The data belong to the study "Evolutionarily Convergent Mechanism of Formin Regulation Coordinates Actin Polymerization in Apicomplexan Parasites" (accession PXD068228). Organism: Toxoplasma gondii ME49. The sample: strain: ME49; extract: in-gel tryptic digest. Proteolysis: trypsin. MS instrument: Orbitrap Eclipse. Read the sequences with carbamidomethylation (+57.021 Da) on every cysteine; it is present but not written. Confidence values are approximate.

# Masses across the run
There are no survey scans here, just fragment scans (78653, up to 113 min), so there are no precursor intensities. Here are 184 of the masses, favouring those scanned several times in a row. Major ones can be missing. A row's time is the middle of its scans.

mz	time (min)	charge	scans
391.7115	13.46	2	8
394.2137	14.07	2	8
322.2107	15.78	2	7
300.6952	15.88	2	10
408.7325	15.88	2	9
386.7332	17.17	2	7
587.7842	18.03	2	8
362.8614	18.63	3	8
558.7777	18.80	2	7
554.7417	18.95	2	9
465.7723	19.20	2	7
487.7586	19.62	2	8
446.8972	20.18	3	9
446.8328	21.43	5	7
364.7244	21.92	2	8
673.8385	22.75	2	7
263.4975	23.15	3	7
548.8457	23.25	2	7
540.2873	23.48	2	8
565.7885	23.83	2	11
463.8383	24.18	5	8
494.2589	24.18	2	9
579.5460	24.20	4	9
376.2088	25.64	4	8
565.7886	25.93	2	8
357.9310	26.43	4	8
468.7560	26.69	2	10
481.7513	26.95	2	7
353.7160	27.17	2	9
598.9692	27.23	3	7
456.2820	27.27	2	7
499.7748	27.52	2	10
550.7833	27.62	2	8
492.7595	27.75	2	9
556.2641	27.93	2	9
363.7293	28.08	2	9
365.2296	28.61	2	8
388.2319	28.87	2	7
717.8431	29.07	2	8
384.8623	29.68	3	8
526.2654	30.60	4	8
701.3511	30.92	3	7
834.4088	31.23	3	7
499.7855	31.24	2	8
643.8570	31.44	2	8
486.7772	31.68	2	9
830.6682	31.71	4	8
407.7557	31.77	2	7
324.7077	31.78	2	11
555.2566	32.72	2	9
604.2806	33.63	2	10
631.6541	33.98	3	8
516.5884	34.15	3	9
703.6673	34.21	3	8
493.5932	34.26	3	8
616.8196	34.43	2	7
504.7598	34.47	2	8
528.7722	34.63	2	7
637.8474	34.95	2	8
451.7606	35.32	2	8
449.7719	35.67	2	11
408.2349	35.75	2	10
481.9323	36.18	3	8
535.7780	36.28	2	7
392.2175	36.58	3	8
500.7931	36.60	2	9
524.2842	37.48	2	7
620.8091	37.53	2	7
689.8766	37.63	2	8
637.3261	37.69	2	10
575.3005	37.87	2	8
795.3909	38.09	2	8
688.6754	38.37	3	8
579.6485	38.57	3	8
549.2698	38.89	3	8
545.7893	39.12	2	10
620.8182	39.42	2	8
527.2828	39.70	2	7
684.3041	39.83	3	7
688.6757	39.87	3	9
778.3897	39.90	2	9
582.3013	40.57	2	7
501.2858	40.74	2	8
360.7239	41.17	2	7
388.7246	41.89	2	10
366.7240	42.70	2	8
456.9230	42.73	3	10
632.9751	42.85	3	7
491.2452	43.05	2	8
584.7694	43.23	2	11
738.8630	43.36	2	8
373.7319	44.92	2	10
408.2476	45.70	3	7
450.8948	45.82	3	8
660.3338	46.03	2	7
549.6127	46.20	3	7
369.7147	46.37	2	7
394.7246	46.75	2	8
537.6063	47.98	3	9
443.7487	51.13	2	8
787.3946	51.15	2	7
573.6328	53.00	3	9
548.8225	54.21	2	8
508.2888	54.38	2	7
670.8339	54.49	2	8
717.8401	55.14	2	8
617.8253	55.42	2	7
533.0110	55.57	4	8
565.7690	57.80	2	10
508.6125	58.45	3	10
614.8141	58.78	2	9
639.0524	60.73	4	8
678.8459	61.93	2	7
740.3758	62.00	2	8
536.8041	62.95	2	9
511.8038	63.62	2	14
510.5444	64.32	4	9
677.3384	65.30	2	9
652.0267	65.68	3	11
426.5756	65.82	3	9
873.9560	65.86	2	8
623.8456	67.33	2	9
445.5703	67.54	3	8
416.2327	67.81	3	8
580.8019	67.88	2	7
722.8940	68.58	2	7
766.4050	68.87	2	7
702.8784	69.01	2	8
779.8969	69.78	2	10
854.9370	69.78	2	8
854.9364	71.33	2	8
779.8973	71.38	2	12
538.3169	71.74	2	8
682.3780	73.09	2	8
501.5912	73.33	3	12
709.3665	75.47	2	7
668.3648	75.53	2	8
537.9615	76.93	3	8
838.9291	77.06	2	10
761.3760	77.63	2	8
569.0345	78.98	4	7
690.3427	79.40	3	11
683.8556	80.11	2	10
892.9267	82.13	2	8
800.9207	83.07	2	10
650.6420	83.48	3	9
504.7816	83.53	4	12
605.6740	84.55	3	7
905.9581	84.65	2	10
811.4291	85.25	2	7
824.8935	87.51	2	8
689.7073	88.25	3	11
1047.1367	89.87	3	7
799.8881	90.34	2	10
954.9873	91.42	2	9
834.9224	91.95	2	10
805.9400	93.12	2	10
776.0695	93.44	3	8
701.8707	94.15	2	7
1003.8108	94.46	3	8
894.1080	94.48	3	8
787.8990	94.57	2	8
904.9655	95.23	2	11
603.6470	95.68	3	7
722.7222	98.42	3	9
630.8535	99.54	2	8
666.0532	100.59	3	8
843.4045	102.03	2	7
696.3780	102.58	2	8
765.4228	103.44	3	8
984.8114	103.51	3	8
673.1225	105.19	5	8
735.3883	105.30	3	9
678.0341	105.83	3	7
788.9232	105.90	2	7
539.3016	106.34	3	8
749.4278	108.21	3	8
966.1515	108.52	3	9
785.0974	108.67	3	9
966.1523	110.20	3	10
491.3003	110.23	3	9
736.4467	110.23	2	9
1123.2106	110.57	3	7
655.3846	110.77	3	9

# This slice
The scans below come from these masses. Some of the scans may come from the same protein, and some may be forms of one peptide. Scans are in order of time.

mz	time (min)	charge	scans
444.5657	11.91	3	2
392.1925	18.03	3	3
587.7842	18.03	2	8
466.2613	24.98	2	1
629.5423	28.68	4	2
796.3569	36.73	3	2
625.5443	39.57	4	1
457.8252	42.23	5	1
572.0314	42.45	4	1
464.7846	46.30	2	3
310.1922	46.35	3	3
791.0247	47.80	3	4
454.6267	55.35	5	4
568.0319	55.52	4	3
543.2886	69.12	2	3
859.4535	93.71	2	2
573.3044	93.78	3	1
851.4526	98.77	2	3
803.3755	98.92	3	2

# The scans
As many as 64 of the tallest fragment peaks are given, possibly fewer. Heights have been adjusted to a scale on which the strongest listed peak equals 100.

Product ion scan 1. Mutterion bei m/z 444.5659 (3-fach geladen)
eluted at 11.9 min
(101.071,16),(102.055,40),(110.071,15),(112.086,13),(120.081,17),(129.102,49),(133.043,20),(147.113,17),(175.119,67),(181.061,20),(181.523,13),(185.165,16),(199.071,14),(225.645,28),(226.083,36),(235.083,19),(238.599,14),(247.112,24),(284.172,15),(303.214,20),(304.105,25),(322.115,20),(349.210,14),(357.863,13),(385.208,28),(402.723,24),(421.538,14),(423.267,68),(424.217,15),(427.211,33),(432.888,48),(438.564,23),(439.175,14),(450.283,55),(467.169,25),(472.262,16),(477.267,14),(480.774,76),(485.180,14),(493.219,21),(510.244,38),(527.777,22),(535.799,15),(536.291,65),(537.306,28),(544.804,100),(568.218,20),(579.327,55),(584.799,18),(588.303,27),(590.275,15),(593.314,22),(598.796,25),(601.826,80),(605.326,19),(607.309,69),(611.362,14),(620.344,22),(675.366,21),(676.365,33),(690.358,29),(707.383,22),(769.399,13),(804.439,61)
Hits:
1. ENQRPQEFKR | 0.99
Protein: Eukaryotic initiation factor-3 subunit 10, putative (TGME49_201680, S8GP08)
Interpreted peaks: 544.804 y8++, 601.826 y9++, 480.774 y7++, 175.119 y1, 536.291 y8-NH3++, 804.439 y6, 450.283 y3, 579.327 y4, 102.055 a1, 510.244 b4-H2O, 226.083 b2-H2O, 690.358 y5-NH3, 225.645 y3++, 402.723 y6++, 438.564 prec-H2O+++, 707.383 y5, 593.314 y9-NH3++, 303.214 y2, 120.081 imm. F, 472.262 y7-NH3++, 101.071 imm. Q, 535.799 y8-H2O++, 112.086 imm. R-NH3

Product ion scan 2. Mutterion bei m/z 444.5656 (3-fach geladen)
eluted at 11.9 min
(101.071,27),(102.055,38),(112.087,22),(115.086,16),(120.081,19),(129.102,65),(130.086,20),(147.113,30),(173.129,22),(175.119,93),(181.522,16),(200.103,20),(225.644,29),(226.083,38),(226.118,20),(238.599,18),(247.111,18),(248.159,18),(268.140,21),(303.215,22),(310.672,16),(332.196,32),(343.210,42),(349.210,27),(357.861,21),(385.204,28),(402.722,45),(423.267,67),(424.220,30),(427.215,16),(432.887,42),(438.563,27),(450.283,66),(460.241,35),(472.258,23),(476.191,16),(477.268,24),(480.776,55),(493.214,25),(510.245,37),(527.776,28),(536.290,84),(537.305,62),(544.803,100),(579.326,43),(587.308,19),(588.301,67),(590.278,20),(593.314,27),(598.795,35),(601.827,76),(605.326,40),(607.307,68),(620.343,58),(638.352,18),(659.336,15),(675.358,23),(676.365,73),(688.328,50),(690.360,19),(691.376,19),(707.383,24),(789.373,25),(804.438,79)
Same precursor as scan 1 and at about the same time. The peaks in common include that scan's y3++, y4, y5, y6, y6++, y7++, y8++ and y9++.
Hits:
1. ENQRPQEFKR | 0.99
Protein: Eukaryotic initiation factor-3 subunit 10, putative (TGME49_201680, S8GP08)
Interpreted peaks: 544.803 y8++, 175.119 y1, 536.290 y8-NH3++, 804.438 y6, 601.827 y9++, 450.283 y3, 480.776 y7++, 402.722 y6++, 579.326 y4, 102.055 a1, 226.083 b2-H2O, 510.245 b4-H2O, 225.644 y3++, 593.314 y9-NH3++, 438.563 prec-H2O+++, 101.071 imm. Q, 707.383 y5, 472.258 y7-NH3++, 303.215 y2, 112.087 imm. R-NH3, 226.118 int(PQ), 690.360 y5-NH3, 120.081 imm. F

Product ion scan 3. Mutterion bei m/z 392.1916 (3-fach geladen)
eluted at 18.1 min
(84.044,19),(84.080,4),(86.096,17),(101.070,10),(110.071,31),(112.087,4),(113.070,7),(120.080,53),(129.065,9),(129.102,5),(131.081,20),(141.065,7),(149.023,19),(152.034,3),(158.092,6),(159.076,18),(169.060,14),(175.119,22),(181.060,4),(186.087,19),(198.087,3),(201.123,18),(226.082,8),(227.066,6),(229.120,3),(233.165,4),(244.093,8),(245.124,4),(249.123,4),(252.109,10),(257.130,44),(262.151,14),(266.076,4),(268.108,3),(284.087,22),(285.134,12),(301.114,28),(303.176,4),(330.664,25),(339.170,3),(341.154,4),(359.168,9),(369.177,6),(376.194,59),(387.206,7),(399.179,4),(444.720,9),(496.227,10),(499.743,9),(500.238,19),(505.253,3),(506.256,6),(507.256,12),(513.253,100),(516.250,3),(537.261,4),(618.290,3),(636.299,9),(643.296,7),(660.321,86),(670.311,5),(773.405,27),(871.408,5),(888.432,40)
Hits:
1. TGQDLFHNSR | 0.99
Protein: Eukaryotic initiation factor-3 subunit 10, putative (TGME49_201680, S8GP08)
Interpreted peaks: 513.253 y4, 660.321 y5, 376.194 y3, 120.080 imm. F, 257.130 y4++, 888.432 y7, 110.071 imm. H, 301.114 int(GQD), 773.405 y6, 330.664 y5++, 175.119 y1, 131.081 a2, 186.087 int(GQ), 500.238 y8-NH3++, 84.044 imm. Q-NH3, 159.076 b2, 201.123 int(DL-CO), 86.096 imm. L/I, 262.151 y2, 285.134 int(FH), 496.227 y4-NH3, 101.070 imm. Q, 252.109 int(HN), 499.743 y8-H2O++, 359.168 y3-NH3, 444.720 y7++, 244.093 int(QD), 387.206 y6++, 643.296 y5-NH3, 141.065 b2-H2O, 158.092 y1-NH3, 871.408 y7-NH3, 537.261 y9++, 399.179 int(FHN), 245.124 y2-NH3, 112.087 imm. R-NH3, 229.120 int(DL)

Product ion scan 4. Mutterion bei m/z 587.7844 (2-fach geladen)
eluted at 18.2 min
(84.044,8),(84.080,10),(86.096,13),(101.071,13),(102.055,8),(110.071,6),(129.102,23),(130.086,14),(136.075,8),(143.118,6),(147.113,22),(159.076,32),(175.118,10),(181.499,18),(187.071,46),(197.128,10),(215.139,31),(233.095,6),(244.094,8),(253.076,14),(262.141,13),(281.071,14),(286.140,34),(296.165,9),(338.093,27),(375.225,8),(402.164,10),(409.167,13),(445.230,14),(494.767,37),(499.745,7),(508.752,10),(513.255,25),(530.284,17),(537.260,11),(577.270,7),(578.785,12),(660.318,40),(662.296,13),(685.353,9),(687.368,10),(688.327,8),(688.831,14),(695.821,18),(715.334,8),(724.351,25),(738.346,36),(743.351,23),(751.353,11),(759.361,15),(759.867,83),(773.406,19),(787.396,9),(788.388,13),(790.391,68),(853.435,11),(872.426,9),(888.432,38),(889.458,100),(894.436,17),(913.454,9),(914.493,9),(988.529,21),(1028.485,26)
The same neutral mass as scan 3, in a different charge state and at about the same time. The peaks in common include that scan's b2, y1, y4, y5, y6, y7 and y9++.
Hits:
1. TGQDLFHNSR | 0.99
Protein: Eukaryotic initiation factor-3 subunit 10, putative (TGME49_201680, S8GP08)
Interpreted peaks: 660.318 y5, 888.432 y7, 159.076 b2, 513.255 y4, 773.406 y6, 101.071 imm. Q, 86.096 imm. L/I, 578.785 prec-H2O++, 537.260 y9++, 508.752 y8++, 175.118 y1, 402.164 b4, 84.044 imm. Q-NH3, 499.745 y8-H2O++, 110.071 imm. H

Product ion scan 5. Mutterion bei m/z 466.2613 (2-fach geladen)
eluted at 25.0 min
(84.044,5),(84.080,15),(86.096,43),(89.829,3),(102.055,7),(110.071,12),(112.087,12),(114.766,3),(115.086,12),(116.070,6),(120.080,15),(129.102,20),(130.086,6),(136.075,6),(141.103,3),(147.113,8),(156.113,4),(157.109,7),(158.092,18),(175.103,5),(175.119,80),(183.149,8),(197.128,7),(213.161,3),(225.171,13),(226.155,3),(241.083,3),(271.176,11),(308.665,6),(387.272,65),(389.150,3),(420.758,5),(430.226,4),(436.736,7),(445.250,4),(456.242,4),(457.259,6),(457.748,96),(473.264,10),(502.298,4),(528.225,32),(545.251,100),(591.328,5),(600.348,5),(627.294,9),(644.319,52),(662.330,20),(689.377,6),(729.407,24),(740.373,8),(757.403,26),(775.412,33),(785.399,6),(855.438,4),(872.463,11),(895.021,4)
Hits:
1. RLCDVLR | 0.99
Protein: Eukaryotic initiation factor-3 subunit 10, putative (TGME49_201680, S8GP08)
Interpreted peaks: 545.251 b4, 457.748 prec-NH3++, 175.119 y1, 387.272 y3, 644.319 b5, 86.096 imm. L/I, 775.412 y6, 528.225 b4-NH3, 757.403 b6, 729.407 a6, 662.330 y5, 158.092 y1-NH3, 112.087 imm. R-NH3, 271.176 y2-NH3, 627.294 b5-NH3, 740.373 b6-NH3, 157.109 y1-H2O, 457.259 prec-H2O++, 502.298 y4, 430.226 b3, 389.150 int(LCD), 213.161 int(VL)

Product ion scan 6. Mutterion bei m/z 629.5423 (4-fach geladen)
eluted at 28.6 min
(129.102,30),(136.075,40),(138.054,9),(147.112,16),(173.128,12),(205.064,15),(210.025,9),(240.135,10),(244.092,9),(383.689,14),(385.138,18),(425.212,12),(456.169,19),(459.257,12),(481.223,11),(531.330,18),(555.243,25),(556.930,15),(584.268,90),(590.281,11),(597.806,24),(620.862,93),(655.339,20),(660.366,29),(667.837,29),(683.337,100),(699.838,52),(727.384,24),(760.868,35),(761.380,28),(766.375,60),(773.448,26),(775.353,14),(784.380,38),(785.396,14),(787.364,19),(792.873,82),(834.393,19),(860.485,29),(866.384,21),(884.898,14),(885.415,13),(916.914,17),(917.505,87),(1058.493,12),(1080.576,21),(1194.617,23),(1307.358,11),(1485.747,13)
Hits:
1. KPGDDAVTM[+15.9949]GEGM[+15.9949]NYGSLEQQKK | 0.99
Protein: Eukaryotic initiation factor-3 subunit 10, putative (TGME49_201680, S8GP08)
Interpreted peaks: 683.337 b7, 584.268 b6, 917.505 y8, 792.873 y14++, 766.375 b8-H2O, 699.838 y12++, 136.075 imm. Y, 784.380 b8, 760.868 y14-CH4SO++, 129.102 y1-H2O, 667.837 y12-CH4SO++, 860.485 y7, 660.366 y5, 773.448 y6, 555.243 int(PGDDAV), 597.806 y10++, 1194.617 y10, 866.384 y15++, 1080.576 y9, 655.339 a7, 834.393 y15-CH4SO++, 385.138 int(PGDD), 531.330 y4, 916.914 y16++, 147.112 y1, 205.064 int(M[+15.9949]G), 383.689 b8-H2O++, 459.257 y8++, 244.092 int(GEG)

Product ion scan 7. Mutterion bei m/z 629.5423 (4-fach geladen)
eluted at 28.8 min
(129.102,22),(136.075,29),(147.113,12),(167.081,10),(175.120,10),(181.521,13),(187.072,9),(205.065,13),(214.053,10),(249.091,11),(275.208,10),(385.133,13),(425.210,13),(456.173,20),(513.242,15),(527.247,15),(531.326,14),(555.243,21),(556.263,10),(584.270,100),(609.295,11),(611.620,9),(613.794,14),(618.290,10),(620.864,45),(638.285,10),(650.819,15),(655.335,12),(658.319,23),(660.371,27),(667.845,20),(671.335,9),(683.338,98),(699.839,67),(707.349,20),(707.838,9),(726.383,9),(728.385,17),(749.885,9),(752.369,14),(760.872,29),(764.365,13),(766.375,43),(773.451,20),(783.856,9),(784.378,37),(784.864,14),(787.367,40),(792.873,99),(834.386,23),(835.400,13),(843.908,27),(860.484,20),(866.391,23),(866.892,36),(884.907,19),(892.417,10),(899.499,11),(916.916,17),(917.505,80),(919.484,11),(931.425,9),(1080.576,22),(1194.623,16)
Same precursor as scan 6 and at about the same time. Recurring here: scan 6's y7, y8, y9, y10, y12++, y14++, y15++ and y16++.
Hits:
1. KPGDDAVTM[+15.9949]GEGM[+15.9949]NYGSLEQQKK | 0.99
Protein: Eukaryotic initiation factor-3 subunit 10, putative (TGME49_201680, S8GP08)
Interpreted peaks: 584.270 b6, 792.873 y14++, 683.338 b7, 917.505 y8, 699.839 y12++, 766.375 b8-H2O, 784.378 b8, 866.892 y15++ M+1, 136.075 imm. Y, 760.872 y14-CH4SO++, 660.371 y5, 866.391 y15++, 1080.576 y9, 129.102 y1-H2O, 555.243 int(PGDDAV), 456.173 int(PGDDA), 860.484 y7, 667.845 y12-CH4SO++, 773.451 y6, 916.916 y16++, 1194.623 y10, 531.326 y4, 205.065 int(M[+15.9949]G), 764.365 y13++, 147.113 y1, 249.091 int(TM[+15.9949]), 899.499 y8-H2O, 275.208 y2, 783.856 y14-H2O++, 671.335 y11++, 187.072 int(DA), 931.425 b9, 611.620 y16+++

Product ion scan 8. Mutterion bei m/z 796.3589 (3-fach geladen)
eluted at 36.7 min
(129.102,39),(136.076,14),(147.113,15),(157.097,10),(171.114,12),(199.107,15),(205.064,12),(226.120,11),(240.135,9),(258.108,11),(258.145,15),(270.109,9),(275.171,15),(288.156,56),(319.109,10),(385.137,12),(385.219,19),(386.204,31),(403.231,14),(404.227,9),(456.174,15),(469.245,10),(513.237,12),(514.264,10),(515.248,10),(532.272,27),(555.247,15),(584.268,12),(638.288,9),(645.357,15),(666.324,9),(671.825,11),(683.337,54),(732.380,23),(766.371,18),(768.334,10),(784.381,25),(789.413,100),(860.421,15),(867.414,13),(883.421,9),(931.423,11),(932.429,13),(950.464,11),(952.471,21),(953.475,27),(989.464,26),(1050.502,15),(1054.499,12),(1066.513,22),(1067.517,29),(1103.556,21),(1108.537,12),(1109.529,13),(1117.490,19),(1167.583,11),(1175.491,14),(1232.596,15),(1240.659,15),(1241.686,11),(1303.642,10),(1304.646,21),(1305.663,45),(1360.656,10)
Relative to scan 6, this peptide measures about 128.09 Da lighter. Shared peaks include scan 6's b6, b7, b8 and y1. Moved by the same mass: that scan's y5 to 532.272 (y4 here), y6 to 645.357 (y5 here), y8 to 789.413 (y7 here), y9 to 952.471 (y8 here), y10 to 1066.513 (y9 here).
Hits:
1. KPGDDAVTM[+15.9949]GEGM[+15.9949]NYGSLEQQK | 0.99
Protein: Eukaryotic initiation factor-3 subunit 10, putative (TGME49_201680, S8GP08)
Interpreted peaks: 789.413 y7, 683.337 b7, 129.102 y1-H2O, 386.204 y3-NH3, 1067.517 y9 M+1, 532.272 y4, 784.381 b8, 732.380 y6, 1066.513 y9, 952.471 y8, 1117.490 b11, 385.219 y3-H2O, 766.371 b8-H2O, 645.357 y5, 258.145 y2-NH3, 275.171 y2, 456.174 int(PGDDA), 147.113 y1, 136.076 imm. Y, 403.231 y3, 932.429 b9 M+1, 513.237 b5, 171.114 int(AV), 385.137 int(PGDD), 584.268 b6, 205.064 int(M[+15.9949]G), 931.423 b9, 258.108 int(EQ), 514.264 y4-H2O, 319.109 int(GM[+15.9949]N), 515.248 y4-NH3, 270.109 int(PGD)

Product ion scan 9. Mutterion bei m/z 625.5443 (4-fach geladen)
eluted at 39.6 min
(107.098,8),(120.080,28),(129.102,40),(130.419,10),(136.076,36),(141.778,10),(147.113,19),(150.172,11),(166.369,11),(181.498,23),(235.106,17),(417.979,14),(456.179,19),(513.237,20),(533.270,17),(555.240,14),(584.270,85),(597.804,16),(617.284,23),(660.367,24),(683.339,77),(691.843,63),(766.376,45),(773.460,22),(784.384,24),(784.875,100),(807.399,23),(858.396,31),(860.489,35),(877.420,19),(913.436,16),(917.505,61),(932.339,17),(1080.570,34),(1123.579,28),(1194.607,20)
Against scan 6, this peptide measures about 15.99 Da lighter. Recurring here: that scan's y1, y5, y6, y7, y8, y9, y10 and y10++. Moved by the same mass, divided by the ion's charge: scan 6's y12++ to 691.843, y14++ to 784.875, y15++ to 858.396.
Hits:
1. KPGDDAVTM[+15.9949]GEGMNYGSLEQQKK | 0.99
Protein: Eukaryotic initiation factor-3 subunit 10, putative (TGME49_201680, S8GP08)
Interpreted peaks: 784.875 y14++, 584.270 b6, 683.339 b7, 691.843 y12++, 917.505 y8, 766.376 b8-H2O, 129.102 y1-H2O, 136.076 imm. Y, 860.489 y7, 1080.570 y9, 858.396 y15++, 660.367 y5, 784.384 b8, 773.460 y6, 1194.607 y10, 513.237 b5, 147.113 y1, 597.804 y10++, 555.240 int(PGDDAV)

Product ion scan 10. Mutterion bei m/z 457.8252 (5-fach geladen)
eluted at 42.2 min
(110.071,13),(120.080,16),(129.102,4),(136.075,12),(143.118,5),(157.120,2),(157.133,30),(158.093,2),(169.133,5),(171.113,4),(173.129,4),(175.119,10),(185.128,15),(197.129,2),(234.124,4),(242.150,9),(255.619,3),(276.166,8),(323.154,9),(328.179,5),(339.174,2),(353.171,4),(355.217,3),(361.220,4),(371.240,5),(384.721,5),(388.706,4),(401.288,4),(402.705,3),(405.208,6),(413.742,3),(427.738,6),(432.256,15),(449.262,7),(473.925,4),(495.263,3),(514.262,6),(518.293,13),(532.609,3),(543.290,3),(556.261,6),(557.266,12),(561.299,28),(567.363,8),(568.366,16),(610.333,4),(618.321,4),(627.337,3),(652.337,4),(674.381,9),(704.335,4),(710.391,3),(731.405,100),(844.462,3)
Hits:
1. HKEDYESLM[+15.9949]RPDLHLETR | 0.90
Protein: Eukaryotic initiation factor-3 subunit 10, putative (TGME49_201680, S8GP08)
Interpreted peaks: 518.293 y4, 110.071 imm. H, 136.075 imm. Y, 175.119 y1, 276.166 y2, 405.208 y3, 328.179 y5++, 384.721 y6++, 704.335 b17+++, 495.263 y12+++, 255.619 b4++, 158.093 y1-NH3
Likely also present: ALGLEAVSR, charge 2, m/z 458.27; its peaks: 185.128 b2, 242.150 b3, 361.220 y3, 432.256 y4, 561.299 y5, 674.381 y6, 731.405 y7

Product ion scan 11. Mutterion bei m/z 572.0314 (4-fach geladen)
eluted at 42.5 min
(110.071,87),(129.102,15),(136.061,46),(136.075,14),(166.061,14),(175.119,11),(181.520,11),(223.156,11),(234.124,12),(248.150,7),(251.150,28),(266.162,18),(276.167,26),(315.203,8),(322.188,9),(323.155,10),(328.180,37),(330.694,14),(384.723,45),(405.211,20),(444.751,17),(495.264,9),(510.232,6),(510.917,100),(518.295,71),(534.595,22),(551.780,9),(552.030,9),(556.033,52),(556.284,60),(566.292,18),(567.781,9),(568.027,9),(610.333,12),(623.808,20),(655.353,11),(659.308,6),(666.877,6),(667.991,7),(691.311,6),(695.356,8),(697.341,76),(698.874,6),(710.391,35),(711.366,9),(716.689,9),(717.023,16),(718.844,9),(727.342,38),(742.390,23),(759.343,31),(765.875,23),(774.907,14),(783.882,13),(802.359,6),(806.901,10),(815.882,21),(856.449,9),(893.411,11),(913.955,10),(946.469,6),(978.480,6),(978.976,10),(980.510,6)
The same neutral mass as scan 10, in a different charge state and at about the same time. The peaks in common include scan 10's y1, y2, y3, y4, y5++, y6++ and y12+++.
Hits:
1. HKEDYESLM[+15.9949]RPDLHLETR | 0.99
Protein: Eukaryotic initiation factor-3 subunit 10, putative (TGME49_201680, S8GP08)
Interpreted peaks: 110.071 imm. H, 518.295 y4, 556.284 prec-CH4SO++++ M+1, 556.033 prec-CH4SO++++, 384.723 y6++, 328.180 y5++, 710.391 y12-CH4SO++, 759.343 b12++, 276.167 y2, 742.390 y12++, 815.882 b13++, 405.211 y3, 266.162 b2, 717.023 y17+++ M+1, 136.075 imm. Y, 175.119 y1, 655.353 y5, 716.689 y17+++, 495.264 y12+++, 248.150 b2-H2O, 666.877 y11-CH4SO++, 980.510 y8, 510.232 b4, 698.874 y11++

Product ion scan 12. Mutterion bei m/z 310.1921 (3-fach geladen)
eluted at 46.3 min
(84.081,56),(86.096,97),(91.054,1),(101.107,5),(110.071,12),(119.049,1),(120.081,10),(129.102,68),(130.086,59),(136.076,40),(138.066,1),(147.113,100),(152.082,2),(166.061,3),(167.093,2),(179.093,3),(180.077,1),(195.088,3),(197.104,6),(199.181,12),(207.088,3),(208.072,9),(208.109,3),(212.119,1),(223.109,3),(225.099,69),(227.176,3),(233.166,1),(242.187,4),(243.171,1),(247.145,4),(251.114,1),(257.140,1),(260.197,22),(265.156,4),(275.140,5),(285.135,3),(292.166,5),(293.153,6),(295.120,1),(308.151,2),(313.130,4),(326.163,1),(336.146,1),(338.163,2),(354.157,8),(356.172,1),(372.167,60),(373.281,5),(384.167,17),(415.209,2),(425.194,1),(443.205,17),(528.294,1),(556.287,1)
Hits:
1. SHFALILK | 0.99
Protein: Eukaryotic initiation factor-3 subunit 10, putative (TGME49_201680, S8GP08)
Interpreted peaks: 147.113 y1, 86.096 imm. L/I, 225.099 b2, 129.102 y1-H2O, 372.167 b3, 130.086 y1-NH3, 84.081 imm. K-NH3, 260.197 y2, 443.205 b4, 199.181 int(LI-CO), 110.071 imm. H, 120.081 imm. F, 354.157 b3-H2O, 197.104 a2, 101.107 imm. K, 373.281 y3, 242.187 y2-H2O, 207.088 b2-H2O, 227.176 int(LI), 285.135 int(HF), 415.209 a4, 243.171 y2-NH3, 356.172 int(HFA), 556.287 b5, 425.194 b4-H2O, 528.294 a5, 257.140 int(HF-CO)

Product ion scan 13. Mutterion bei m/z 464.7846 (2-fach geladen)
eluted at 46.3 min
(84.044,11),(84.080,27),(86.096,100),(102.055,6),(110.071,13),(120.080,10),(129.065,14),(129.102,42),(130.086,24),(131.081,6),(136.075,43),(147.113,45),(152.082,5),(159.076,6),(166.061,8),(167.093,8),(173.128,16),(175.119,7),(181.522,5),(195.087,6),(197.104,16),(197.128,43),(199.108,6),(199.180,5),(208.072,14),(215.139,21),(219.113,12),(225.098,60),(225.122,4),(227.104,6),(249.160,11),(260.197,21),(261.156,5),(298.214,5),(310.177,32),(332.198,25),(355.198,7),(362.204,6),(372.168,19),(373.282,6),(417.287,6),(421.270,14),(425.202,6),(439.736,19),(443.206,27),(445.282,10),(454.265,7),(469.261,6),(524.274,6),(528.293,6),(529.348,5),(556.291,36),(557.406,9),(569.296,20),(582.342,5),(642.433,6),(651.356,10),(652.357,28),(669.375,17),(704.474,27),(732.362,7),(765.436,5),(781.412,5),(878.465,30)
The same neutral mass as scan 12, at another charge and at about the same time. Shared peaks include scan 12's b2, b3, b4, b5, y1, y2 and y3.
Hits:
1. SHFALILK | 0.99
Protein: Eukaryotic initiation factor-3 subunit 10, putative (TGME49_201680, S8GP08)
Interpreted peaks: 86.096 imm. L/I, 225.098 b2, 147.113 y1, 129.102 y1-H2O, 556.291 b5, 84.080 imm. K-NH3, 704.474 y6, 443.206 b4, 332.198 int(FAL), 130.086 y1-NH3, 260.197 y2, 372.168 b3, 669.375 b6, 197.104 a2, 421.270 y7++, 110.071 imm. H, 219.113 int(FA), 445.282 int(FALI), 120.080 imm. F, 557.406 y5, 528.293 a5, 373.282 y3, 469.261 int(HFAL), 298.214 int(ALI)
Likely also present: EIASLPEKVDYK, charge 3, m/z 464.59; its peaks: 310.177 y2, 425.202 y3, 524.274 y4, 781.412 y6, 878.465 y7

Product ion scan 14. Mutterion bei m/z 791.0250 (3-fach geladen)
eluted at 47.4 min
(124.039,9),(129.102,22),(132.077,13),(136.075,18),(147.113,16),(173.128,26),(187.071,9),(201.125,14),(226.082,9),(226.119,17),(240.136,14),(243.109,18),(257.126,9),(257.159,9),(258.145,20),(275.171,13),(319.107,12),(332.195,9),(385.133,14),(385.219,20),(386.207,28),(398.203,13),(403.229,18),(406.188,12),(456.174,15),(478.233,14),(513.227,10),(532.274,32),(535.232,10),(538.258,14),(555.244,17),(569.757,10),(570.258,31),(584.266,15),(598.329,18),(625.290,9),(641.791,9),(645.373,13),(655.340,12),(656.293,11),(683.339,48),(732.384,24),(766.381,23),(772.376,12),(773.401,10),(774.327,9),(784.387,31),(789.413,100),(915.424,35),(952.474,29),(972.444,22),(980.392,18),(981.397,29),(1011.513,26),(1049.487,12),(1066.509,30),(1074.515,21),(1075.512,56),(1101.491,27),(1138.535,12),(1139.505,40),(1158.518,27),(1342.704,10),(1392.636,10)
Against scan 8, the neutral mass is about 16.00 Da lighter. Recurring here: scan 8's y1, y2, y3, y4, y6, y7, y8 and y9. Shifted by that mass: that scan's b9 to 915.424, b11 to 1101.491.
Hits:
1. KPGDDAVTMGEGM[+15.9949]NYGSLEQQK | 0.99
Protein: Eukaryotic initiation factor-3 subunit 10, putative (TGME49_201680, S8GP08)
Interpreted peaks: 789.413 y7, 683.339 b7, 915.424 b9, 532.274 y4, 784.387 b8, 1066.509 y9, 952.474 y8, 386.207 y3-NH3, 1158.518 b12, 1101.491 b11, 173.128 int(VT-CO), 732.384 y6, 766.381 b8-H2O, 972.444 b10, 129.102 y1-H2O, 385.219 y3-H2O, 258.145 y2-NH3, 136.075 imm. Y, 403.229 y3, 555.244 int(PGDDAV), 147.113 y1, 584.266 b6, 456.174 int(PGDDA), 201.125 int(VT), 385.133 int(PGDD), 398.203 b4, 275.171 y2, 319.107 int(GM[+15.9949]N), 772.376 y7-NH3, 655.340 a7, 1049.487 y9-NH3, 513.227 b5, 1392.636 y13-CH4SO, 257.126 int(QQ), 257.159 y2-H2O, 187.071 int(DA)

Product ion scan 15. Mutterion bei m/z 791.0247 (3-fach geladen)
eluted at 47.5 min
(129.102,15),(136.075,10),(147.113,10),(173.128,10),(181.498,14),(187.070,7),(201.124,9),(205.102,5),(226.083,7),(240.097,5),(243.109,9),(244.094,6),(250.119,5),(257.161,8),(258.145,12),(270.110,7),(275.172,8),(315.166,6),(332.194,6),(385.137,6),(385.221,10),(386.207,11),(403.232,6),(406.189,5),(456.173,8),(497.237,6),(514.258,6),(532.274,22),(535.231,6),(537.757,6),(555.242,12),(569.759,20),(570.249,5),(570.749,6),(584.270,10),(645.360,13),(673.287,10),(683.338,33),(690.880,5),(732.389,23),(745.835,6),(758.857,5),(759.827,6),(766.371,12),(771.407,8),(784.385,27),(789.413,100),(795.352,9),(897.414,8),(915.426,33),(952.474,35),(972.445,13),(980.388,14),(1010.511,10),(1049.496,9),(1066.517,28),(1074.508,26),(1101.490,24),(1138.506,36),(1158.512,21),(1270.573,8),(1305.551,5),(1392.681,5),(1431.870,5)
The same precursor as scan 14 and at about the same time. Recurring here: scan 14's y1, y2, y3, y4, y6, y7, y8 and y9.
Hits:
1. KPGDDAVTMGEGM[+15.9949]NYGSLEQQK | 0.99
Protein: Eukaryotic initiation factor-3 subunit 10, putative (TGME49_201680, S8GP08)
Interpreted peaks: 789.413 y7, 952.474 y8, 915.426 b9, 683.338 b7, 1066.517 y9, 784.385 b8, 1101.490 b11, 732.389 y6, 532.274 y4, 1158.512 b12, 129.102 y1-H2O, 972.445 b10, 645.360 y5, 766.371 b8-H2O, 258.145 y2-NH3, 555.242 int(PGDDAV), 386.207 y3-NH3, 584.270 b6, 136.075 imm. Y, 173.128 int(VT-CO), 385.221 y3-H2O, 147.113 y1, 201.124 int(VT), 1049.496 y9-NH3, 897.414 b9-H2O, 456.173 int(PGDDA), 275.172 y2, 257.161 y2-H2O, 771.407 y7-H2O, 1270.573 y11, 270.110 int(PGD), 226.083 int(GEG-H2O), 187.070 int(DA), 514.258 y4-H2O, 385.137 int(PGDD), 570.749 b12-H2O++, 403.232 y3, 244.094 int(GEG), 1305.551 b13

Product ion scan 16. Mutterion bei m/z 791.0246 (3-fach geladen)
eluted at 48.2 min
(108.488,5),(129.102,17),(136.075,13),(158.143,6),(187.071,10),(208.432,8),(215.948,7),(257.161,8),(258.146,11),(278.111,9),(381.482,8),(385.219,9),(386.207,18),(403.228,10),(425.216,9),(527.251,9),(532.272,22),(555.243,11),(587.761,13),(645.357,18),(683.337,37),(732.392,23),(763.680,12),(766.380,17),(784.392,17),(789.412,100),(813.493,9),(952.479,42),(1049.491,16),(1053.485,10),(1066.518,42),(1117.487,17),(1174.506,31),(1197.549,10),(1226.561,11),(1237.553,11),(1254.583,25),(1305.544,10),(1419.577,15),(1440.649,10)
The same precursor as scan 15. A modification may sit on another residue here, which would move the fragments between the two sites. Recurring here: that scan's b13, y3, y4, y5, y6, y7, y8 and y9.
Hits:
1. KPGDDAVTM[+15.9949]GEGMNYGSLEQQK | 0.99
Protein: Eukaryotic initiation factor-3 subunit 10, putative (TGME49_201680, S8GP08)
Interpreted peaks: 789.412 y7, 1066.518 y9, 952.479 y8, 683.337 b7, 1174.506 b12, 1254.583 y11, 732.392 y6, 532.272 y4, 386.207 y3-NH3, 645.357 y5, 784.392 b8, 1117.487 b11, 129.102 y1-H2O, 766.380 b8-H2O, 1049.491 y9-NH3, 1419.577 b14, 136.075 imm. Y, 587.761 b12++, 258.146 y2-NH3, 555.243 int(PGDDAV), 1237.553 y11-NH3, 187.071 int(DA), 1305.544 b13, 403.228 y3, 1197.549 y10, 1053.485 b11-CH4SO, 1440.649 y13, 385.219 y3-H2O, 278.111 int(NY), 257.161 y2-H2O

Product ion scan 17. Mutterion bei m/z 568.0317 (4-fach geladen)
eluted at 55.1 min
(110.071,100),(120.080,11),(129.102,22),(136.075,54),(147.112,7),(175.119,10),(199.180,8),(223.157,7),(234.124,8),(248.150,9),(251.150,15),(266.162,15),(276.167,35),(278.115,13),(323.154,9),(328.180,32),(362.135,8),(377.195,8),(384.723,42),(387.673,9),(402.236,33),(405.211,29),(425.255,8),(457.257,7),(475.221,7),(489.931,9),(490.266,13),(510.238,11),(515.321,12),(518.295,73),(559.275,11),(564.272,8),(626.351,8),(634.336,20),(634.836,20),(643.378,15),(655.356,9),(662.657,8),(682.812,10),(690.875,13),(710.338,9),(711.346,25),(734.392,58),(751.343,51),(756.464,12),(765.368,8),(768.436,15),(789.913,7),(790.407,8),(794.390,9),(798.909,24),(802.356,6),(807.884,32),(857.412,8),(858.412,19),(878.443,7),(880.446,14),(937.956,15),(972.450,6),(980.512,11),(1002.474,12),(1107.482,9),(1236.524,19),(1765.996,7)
Relative to scan 10, the neutral mass is about 15.99 Da lighter. The peaks in common include that scan's y1, y2, y3, y4, y5++ and y6++. Shifted by that mass, divided by the ion's charge: scan 10's y12+++ to 489.931.
Hits:
1. HKEDYESLMRPDLHLETR | 0.99
Protein: Eukaryotic initiation factor-3 subunit 10, putative (TGME49_201680, S8GP08)
Interpreted peaks: 110.071 imm. H, 518.295 y4, 734.392 y12++, 136.075 imm. Y, 751.343 b12++, 384.723 y6++, 276.167 y2, 328.180 y5++, 807.884 b13++, 405.211 y3, 798.909 y13++, 634.836 y10++ M+1, 634.336 y10++, 251.150 int(LH), 768.436 y6, 937.956 y15++, 266.162 b2, 880.446 y14++, 490.266 y12+++ M+1, 690.875 y11++, 1002.474 y16++, 510.238 b4, 980.512 y8, 175.119 y1, 248.150 b2-H2O, 655.356 y5, 489.931 y12+++, 377.195 b3-H2O, 790.407 y13-NH3++, 223.157 int(LH-CO), 789.913 y13-H2O++

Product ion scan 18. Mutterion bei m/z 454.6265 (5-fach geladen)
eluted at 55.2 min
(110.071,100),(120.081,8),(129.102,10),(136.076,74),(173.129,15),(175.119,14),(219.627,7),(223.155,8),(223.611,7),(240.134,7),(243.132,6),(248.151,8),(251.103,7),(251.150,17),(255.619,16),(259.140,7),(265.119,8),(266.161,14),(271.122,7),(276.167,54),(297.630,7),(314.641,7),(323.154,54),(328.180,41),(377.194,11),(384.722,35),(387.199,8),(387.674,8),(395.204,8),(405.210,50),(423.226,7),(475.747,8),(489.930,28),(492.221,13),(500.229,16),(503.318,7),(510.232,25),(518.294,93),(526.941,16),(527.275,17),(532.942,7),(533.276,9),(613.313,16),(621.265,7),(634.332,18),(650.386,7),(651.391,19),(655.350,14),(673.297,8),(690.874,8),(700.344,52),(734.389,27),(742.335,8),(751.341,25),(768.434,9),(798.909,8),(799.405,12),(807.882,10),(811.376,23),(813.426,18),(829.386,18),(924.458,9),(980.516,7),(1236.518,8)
The same neutral mass as scan 17, in a different charge state and at about the same time. The peaks in common include that scan's y6, y6++, y8, y10++, y11++, y12++, y12+++ and y13++.
Hits:
1. HKEDYESLMRPDLHLETR | 0.99
Protein: Eukaryotic initiation factor-3 subunit 10, putative (TGME49_201680, S8GP08)
Interpreted peaks: 110.071 imm. H, 518.294 y4, 136.076 imm. Y, 276.167 y2, 405.210 y3, 328.180 y5++, 384.722 y6++, 489.930 y12+++, 734.389 y12++, 751.341 b12++, 510.232 b4, 634.332 y10++, 251.150 int(LH), 500.229 int(MRPD), 255.619 b4++, 655.350 y5, 266.161 b2, 175.119 y1, 492.221 b4-H2O, 799.405 y13++ M+1, 377.194 b3-H2O, 807.882 b13++, 768.434 y6, 533.276 y13+++ M+1, 798.909 y13++, 690.874 y11++, 387.199 y3-H2O, 395.204 b3, 223.155 int(LH-CO), 673.297 b5, 248.151 b2-H2O, 742.335 b12-H2O++, 980.516 y8, 259.140 y2-NH3, 532.942 y13+++, 423.226 y10+++

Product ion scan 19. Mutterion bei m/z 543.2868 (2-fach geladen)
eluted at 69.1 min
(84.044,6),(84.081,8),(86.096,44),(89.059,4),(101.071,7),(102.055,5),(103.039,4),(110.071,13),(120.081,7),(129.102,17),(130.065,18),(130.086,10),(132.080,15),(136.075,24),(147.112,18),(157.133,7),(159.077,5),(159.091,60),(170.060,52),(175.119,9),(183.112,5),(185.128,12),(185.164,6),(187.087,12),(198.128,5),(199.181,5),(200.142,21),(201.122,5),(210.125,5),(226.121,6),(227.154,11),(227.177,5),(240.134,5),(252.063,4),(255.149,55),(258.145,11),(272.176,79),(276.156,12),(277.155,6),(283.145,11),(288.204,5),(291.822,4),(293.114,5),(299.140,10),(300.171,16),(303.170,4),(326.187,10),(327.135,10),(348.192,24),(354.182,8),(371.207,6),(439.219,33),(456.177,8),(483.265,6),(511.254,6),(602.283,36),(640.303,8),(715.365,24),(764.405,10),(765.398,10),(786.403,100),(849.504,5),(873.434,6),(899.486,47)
Hits:
1. WLAIYYEK | 0.99
Protein: Eukaryotic initiation factor-3 subunit 10, putative (TGME49_201680, S8GP08)
Interpreted peaks: 786.403 y6, 272.176 a2, 159.091 imm. W, 899.486 y7, 86.096 imm. L/I, 602.283 y4, 439.219 y3, 136.075 imm. Y, 715.365 y5, 348.192 int(AIY), 147.112 y1, 129.102 y1-H2O, 300.171 b2, 185.128 int(LA), 276.156 y2, 258.145 y2-H2O, 130.086 y1-NH3, 327.135 int(YY), 299.140 int(YY-CO), 456.177 int(YYE), 84.081 imm. K-NH3, 157.133 int(LA-CO), 84.044 imm. E-H2O, 511.254 int(AIYY), 371.207 b3, 277.155 int(IY), 293.114 int(YE), 102.055 imm. E

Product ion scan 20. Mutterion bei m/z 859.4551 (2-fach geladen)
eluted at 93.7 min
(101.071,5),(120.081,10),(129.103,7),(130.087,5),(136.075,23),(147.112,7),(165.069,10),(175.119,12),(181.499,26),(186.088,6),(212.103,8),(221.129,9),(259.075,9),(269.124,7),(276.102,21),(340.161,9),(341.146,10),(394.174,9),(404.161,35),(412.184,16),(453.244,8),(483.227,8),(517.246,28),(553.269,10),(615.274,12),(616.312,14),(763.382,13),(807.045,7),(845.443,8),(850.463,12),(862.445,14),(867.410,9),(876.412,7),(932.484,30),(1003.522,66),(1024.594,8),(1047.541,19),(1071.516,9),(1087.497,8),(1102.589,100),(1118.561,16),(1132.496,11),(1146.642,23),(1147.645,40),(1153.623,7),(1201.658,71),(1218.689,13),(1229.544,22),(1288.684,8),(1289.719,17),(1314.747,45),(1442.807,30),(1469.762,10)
Hits:
1. M[+15.9949]QQLVVASELELWR | 0.99
Protein: Eukaryotic initiation factor-3 subunit 10, putative (TGME49_201680, S8GP08)
Interpreted peaks: 1102.589 y9, 1201.658 y10, 1003.522 y8, 1314.747 y11, 404.161 b3, 1442.807 y12, 932.484 y7, 517.246 b4, 276.102 b2, 616.312 b5, 175.119 y1, 259.075 b2-NH3, 340.161 b3-CH4SO, 212.103 b2-CH4SO, 453.244 b4-CH4SO, 101.071 imm. Q

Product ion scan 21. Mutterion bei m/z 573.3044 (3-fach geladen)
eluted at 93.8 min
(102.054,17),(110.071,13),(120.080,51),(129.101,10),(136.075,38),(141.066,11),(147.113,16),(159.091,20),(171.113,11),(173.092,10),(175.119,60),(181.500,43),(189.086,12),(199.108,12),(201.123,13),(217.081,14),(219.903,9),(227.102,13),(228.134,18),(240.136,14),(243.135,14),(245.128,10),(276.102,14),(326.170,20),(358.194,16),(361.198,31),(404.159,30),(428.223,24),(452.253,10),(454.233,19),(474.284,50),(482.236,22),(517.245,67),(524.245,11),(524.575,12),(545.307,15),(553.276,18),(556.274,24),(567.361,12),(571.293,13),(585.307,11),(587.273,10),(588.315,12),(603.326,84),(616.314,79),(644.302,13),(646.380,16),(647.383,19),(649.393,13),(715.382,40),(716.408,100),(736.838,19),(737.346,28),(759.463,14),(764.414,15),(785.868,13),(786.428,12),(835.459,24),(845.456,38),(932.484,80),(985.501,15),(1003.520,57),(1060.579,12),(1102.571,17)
The same neutral mass as scan 20, at another charge and at about the same time. Recurring here: that scan's b2, b3, b4, b5, y1, y7 and y8.
Hits:
1. M[+15.9949]QQLVVASELELWR | 0.99
Protein: Eukaryotic initiation factor-3 subunit 10, putative (TGME49_201680, S8GP08)
Interpreted peaks: 716.408 y5, 603.326 y4, 932.484 y7, 616.314 b5, 517.245 b4, 175.119 y1, 1003.520 y8, 474.284 y3, 715.382 b6, 845.456 y6, 361.198 y2, 404.159 b3, 159.091 imm. W, 102.054 imm. E, 985.501 y8-H2O, 217.081 int(SE), 276.102 b2, 243.135 int(EL), 189.086 int(SE-CO), 786.428 b7, 588.315 a5, 171.113 int(VA), 585.307 y4-H2O

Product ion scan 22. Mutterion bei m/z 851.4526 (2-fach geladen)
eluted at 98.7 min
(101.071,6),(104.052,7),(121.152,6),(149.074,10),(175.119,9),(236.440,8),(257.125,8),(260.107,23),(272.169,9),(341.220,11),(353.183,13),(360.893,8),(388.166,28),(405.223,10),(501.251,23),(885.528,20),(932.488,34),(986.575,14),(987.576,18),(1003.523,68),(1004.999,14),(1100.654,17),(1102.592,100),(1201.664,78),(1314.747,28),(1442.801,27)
Compared with scan 21, the neutral mass is about 16.00 Da lighter. The peaks in common include that scan's y1, y7 and y8. Moved by the same mass: that scan's b2 to 260.107, b3 to 388.166, b4 to 501.251.
Hits:
1. MQQLVVASELELWR | 0.99
Protein: Eukaryotic initiation factor-3 subunit 10, putative (TGME49_201680, S8GP08)
Interpreted peaks: 1102.592 y9, 1201.664 y10, 1003.523 y8, 932.488 y7, 1314.747 y11, 388.166 b3, 1442.801 y12, 260.107 b2, 501.251 b4, 341.220 int(QLV), 175.119 y1, 257.125 int(QQ), 104.052 imm. M, 101.071 imm. Q

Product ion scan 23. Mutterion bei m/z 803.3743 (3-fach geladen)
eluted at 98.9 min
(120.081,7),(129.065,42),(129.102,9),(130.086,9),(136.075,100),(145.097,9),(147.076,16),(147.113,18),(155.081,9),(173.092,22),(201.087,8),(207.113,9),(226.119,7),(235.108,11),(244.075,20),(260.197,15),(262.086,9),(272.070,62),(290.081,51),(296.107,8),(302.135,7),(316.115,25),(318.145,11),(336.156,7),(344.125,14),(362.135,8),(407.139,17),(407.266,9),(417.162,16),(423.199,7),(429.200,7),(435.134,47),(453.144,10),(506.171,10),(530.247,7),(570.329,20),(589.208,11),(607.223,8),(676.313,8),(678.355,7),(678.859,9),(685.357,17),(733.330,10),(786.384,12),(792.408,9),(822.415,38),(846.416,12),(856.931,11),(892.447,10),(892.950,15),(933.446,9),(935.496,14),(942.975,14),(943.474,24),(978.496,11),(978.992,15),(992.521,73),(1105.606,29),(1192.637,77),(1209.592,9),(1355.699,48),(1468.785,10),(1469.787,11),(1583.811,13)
Hits:
1. ECYATAEDLYSLGLHDYFLK | 0.99
Protein: Eukaryotic initiation factor-3 subunit 10, putative (TGME49_201680, S8GP08)
Interpreted peaks: 136.075 imm. Y, 1192.637 y10, 992.521 y8, 272.070 b2-H2O, 290.081 b2, 1355.699 y11, 435.134 b3-H2O, 822.415 y6, 1105.606 y9, 316.115 int(AED), 943.474 y16++ M+1, 173.092 int(AT), 570.329 y4, 147.113 y1, 685.357 y5, 417.162 int(TAED), 260.197 y2, 978.992 y17++ M+1, 892.950 y15++ M+1, 942.975 y16++, 935.496 y7, 1583.811 y13, 856.931 y14++, 235.108 int(YA), 318.145 int(YAT-H2O), 978.496 y17++, 1469.787 y12 M+1, 1468.785 y12, 453.144 b3, 892.447 y15++, 506.171 b4-H2O, 262.086 a2, 407.266 y3, 130.086 y1-NH3, 129.102 y1-H2O, 207.113 int(YA-CO), 678.859 y11++ M+1, 792.408 y13++, 145.097 int(AT-CO), 155.081 int(AT-H2O), 201.087 int(AE), 607.223 b5-H2O, 336.156 int(YAT), 429.200 int(AEDL), 120.081 imm. F, 302.135 int(TAE), 678.355 y11++, 423.199 int(GLHD)

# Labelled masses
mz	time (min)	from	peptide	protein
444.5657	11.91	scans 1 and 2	ENQRPQEFKR	Eukaryotic initiation factor-3 subunit 10, putative (S8GP08)
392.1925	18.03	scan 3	TGQDLFHNSR	Eukaryotic initiation factor-3 subunit 10, putative (S8GP08)
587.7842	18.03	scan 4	TGQDLFHNSR	Eukaryotic initiation factor-3 subunit 10, putative (S8GP08)
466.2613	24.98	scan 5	RLCDVLR	Eukaryotic initiation factor-3 subunit 10, putative (S8GP08)
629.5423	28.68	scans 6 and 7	KPGDDAVTM[+15.9949]GEGM[+15.9949]NYGSLEQQKK	Eukaryotic initiation factor-3 subunit 10, putative (S8GP08)
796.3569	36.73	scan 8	KPGDDAVTM[+15.9949]GEGM[+15.9949]NYGSLEQQK	Eukaryotic initiation factor-3 subunit 10, putative (S8GP08)
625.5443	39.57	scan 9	KPGDDAVTM[+15.9949]GEGMNYGSLEQQKK	Eukaryotic initiation factor-3 subunit 10, putative (S8GP08)
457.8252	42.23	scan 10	HKEDYESLM[+15.9949]RPDLHLETR	Eukaryotic initiation factor-3 subunit 10, putative (S8GP08)
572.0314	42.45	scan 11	HKEDYESLM[+15.9949]RPDLHLETR	Eukaryotic initiation factor-3 subunit 10, putative (S8GP08)
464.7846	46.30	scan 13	SHFALILK	Eukaryotic initiation factor-3 subunit 10, putative (S8GP08)
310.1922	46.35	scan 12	SHFALILK	Eukaryotic initiation factor-3 subunit 10, putative (S8GP08)
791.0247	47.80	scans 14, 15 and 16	KPGDDAVTMGEGM[+15.9949]NYGSLEQQK	Eukaryotic initiation factor-3 subunit 10, putative (S8GP08)
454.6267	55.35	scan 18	HKEDYESLMRPDLHLETR	Eukaryotic initiation factor-3 subunit 10, putative (S8GP08)
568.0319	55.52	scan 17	HKEDYESLMRPDLHLETR	Eukaryotic initiation factor-3 subunit 10, putative (S8GP08)
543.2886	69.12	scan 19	WLAIYYEK	Eukaryotic initiation factor-3 subunit 10, putative (S8GP08)
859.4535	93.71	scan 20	M[+15.9949]QQLVVASELELWR	Eukaryotic initiation factor-3 subunit 10, putative (S8GP08)
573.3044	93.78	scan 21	M[+15.9949]QQLVVASELELWR	Eukaryotic initiation factor-3 subunit 10, putative (S8GP08)
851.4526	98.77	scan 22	MQQLVVASELELWR	Eukaryotic initiation factor-3 subunit 10, putative (S8GP08)
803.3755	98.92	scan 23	ECYATAEDLYSLGLHDYFLK	Eukaryotic initiation factor-3 subunit 10, putative (S8GP08)

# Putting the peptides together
- Scans 1, 2, 3, 4, 5, 6, 7, 8, 9, 10, 11, 12, 13, 14, 15, 16, 17, 18, 19, 20, 21, 22 and 23: 10 peptides of Eukaryotic initiation factor-3 subunit 10, putative (TGME49_201680, S8GP08). These scans cover residues 200-223, 226-277, 281-290, 296-303 and 362-384 of its 1033 residues.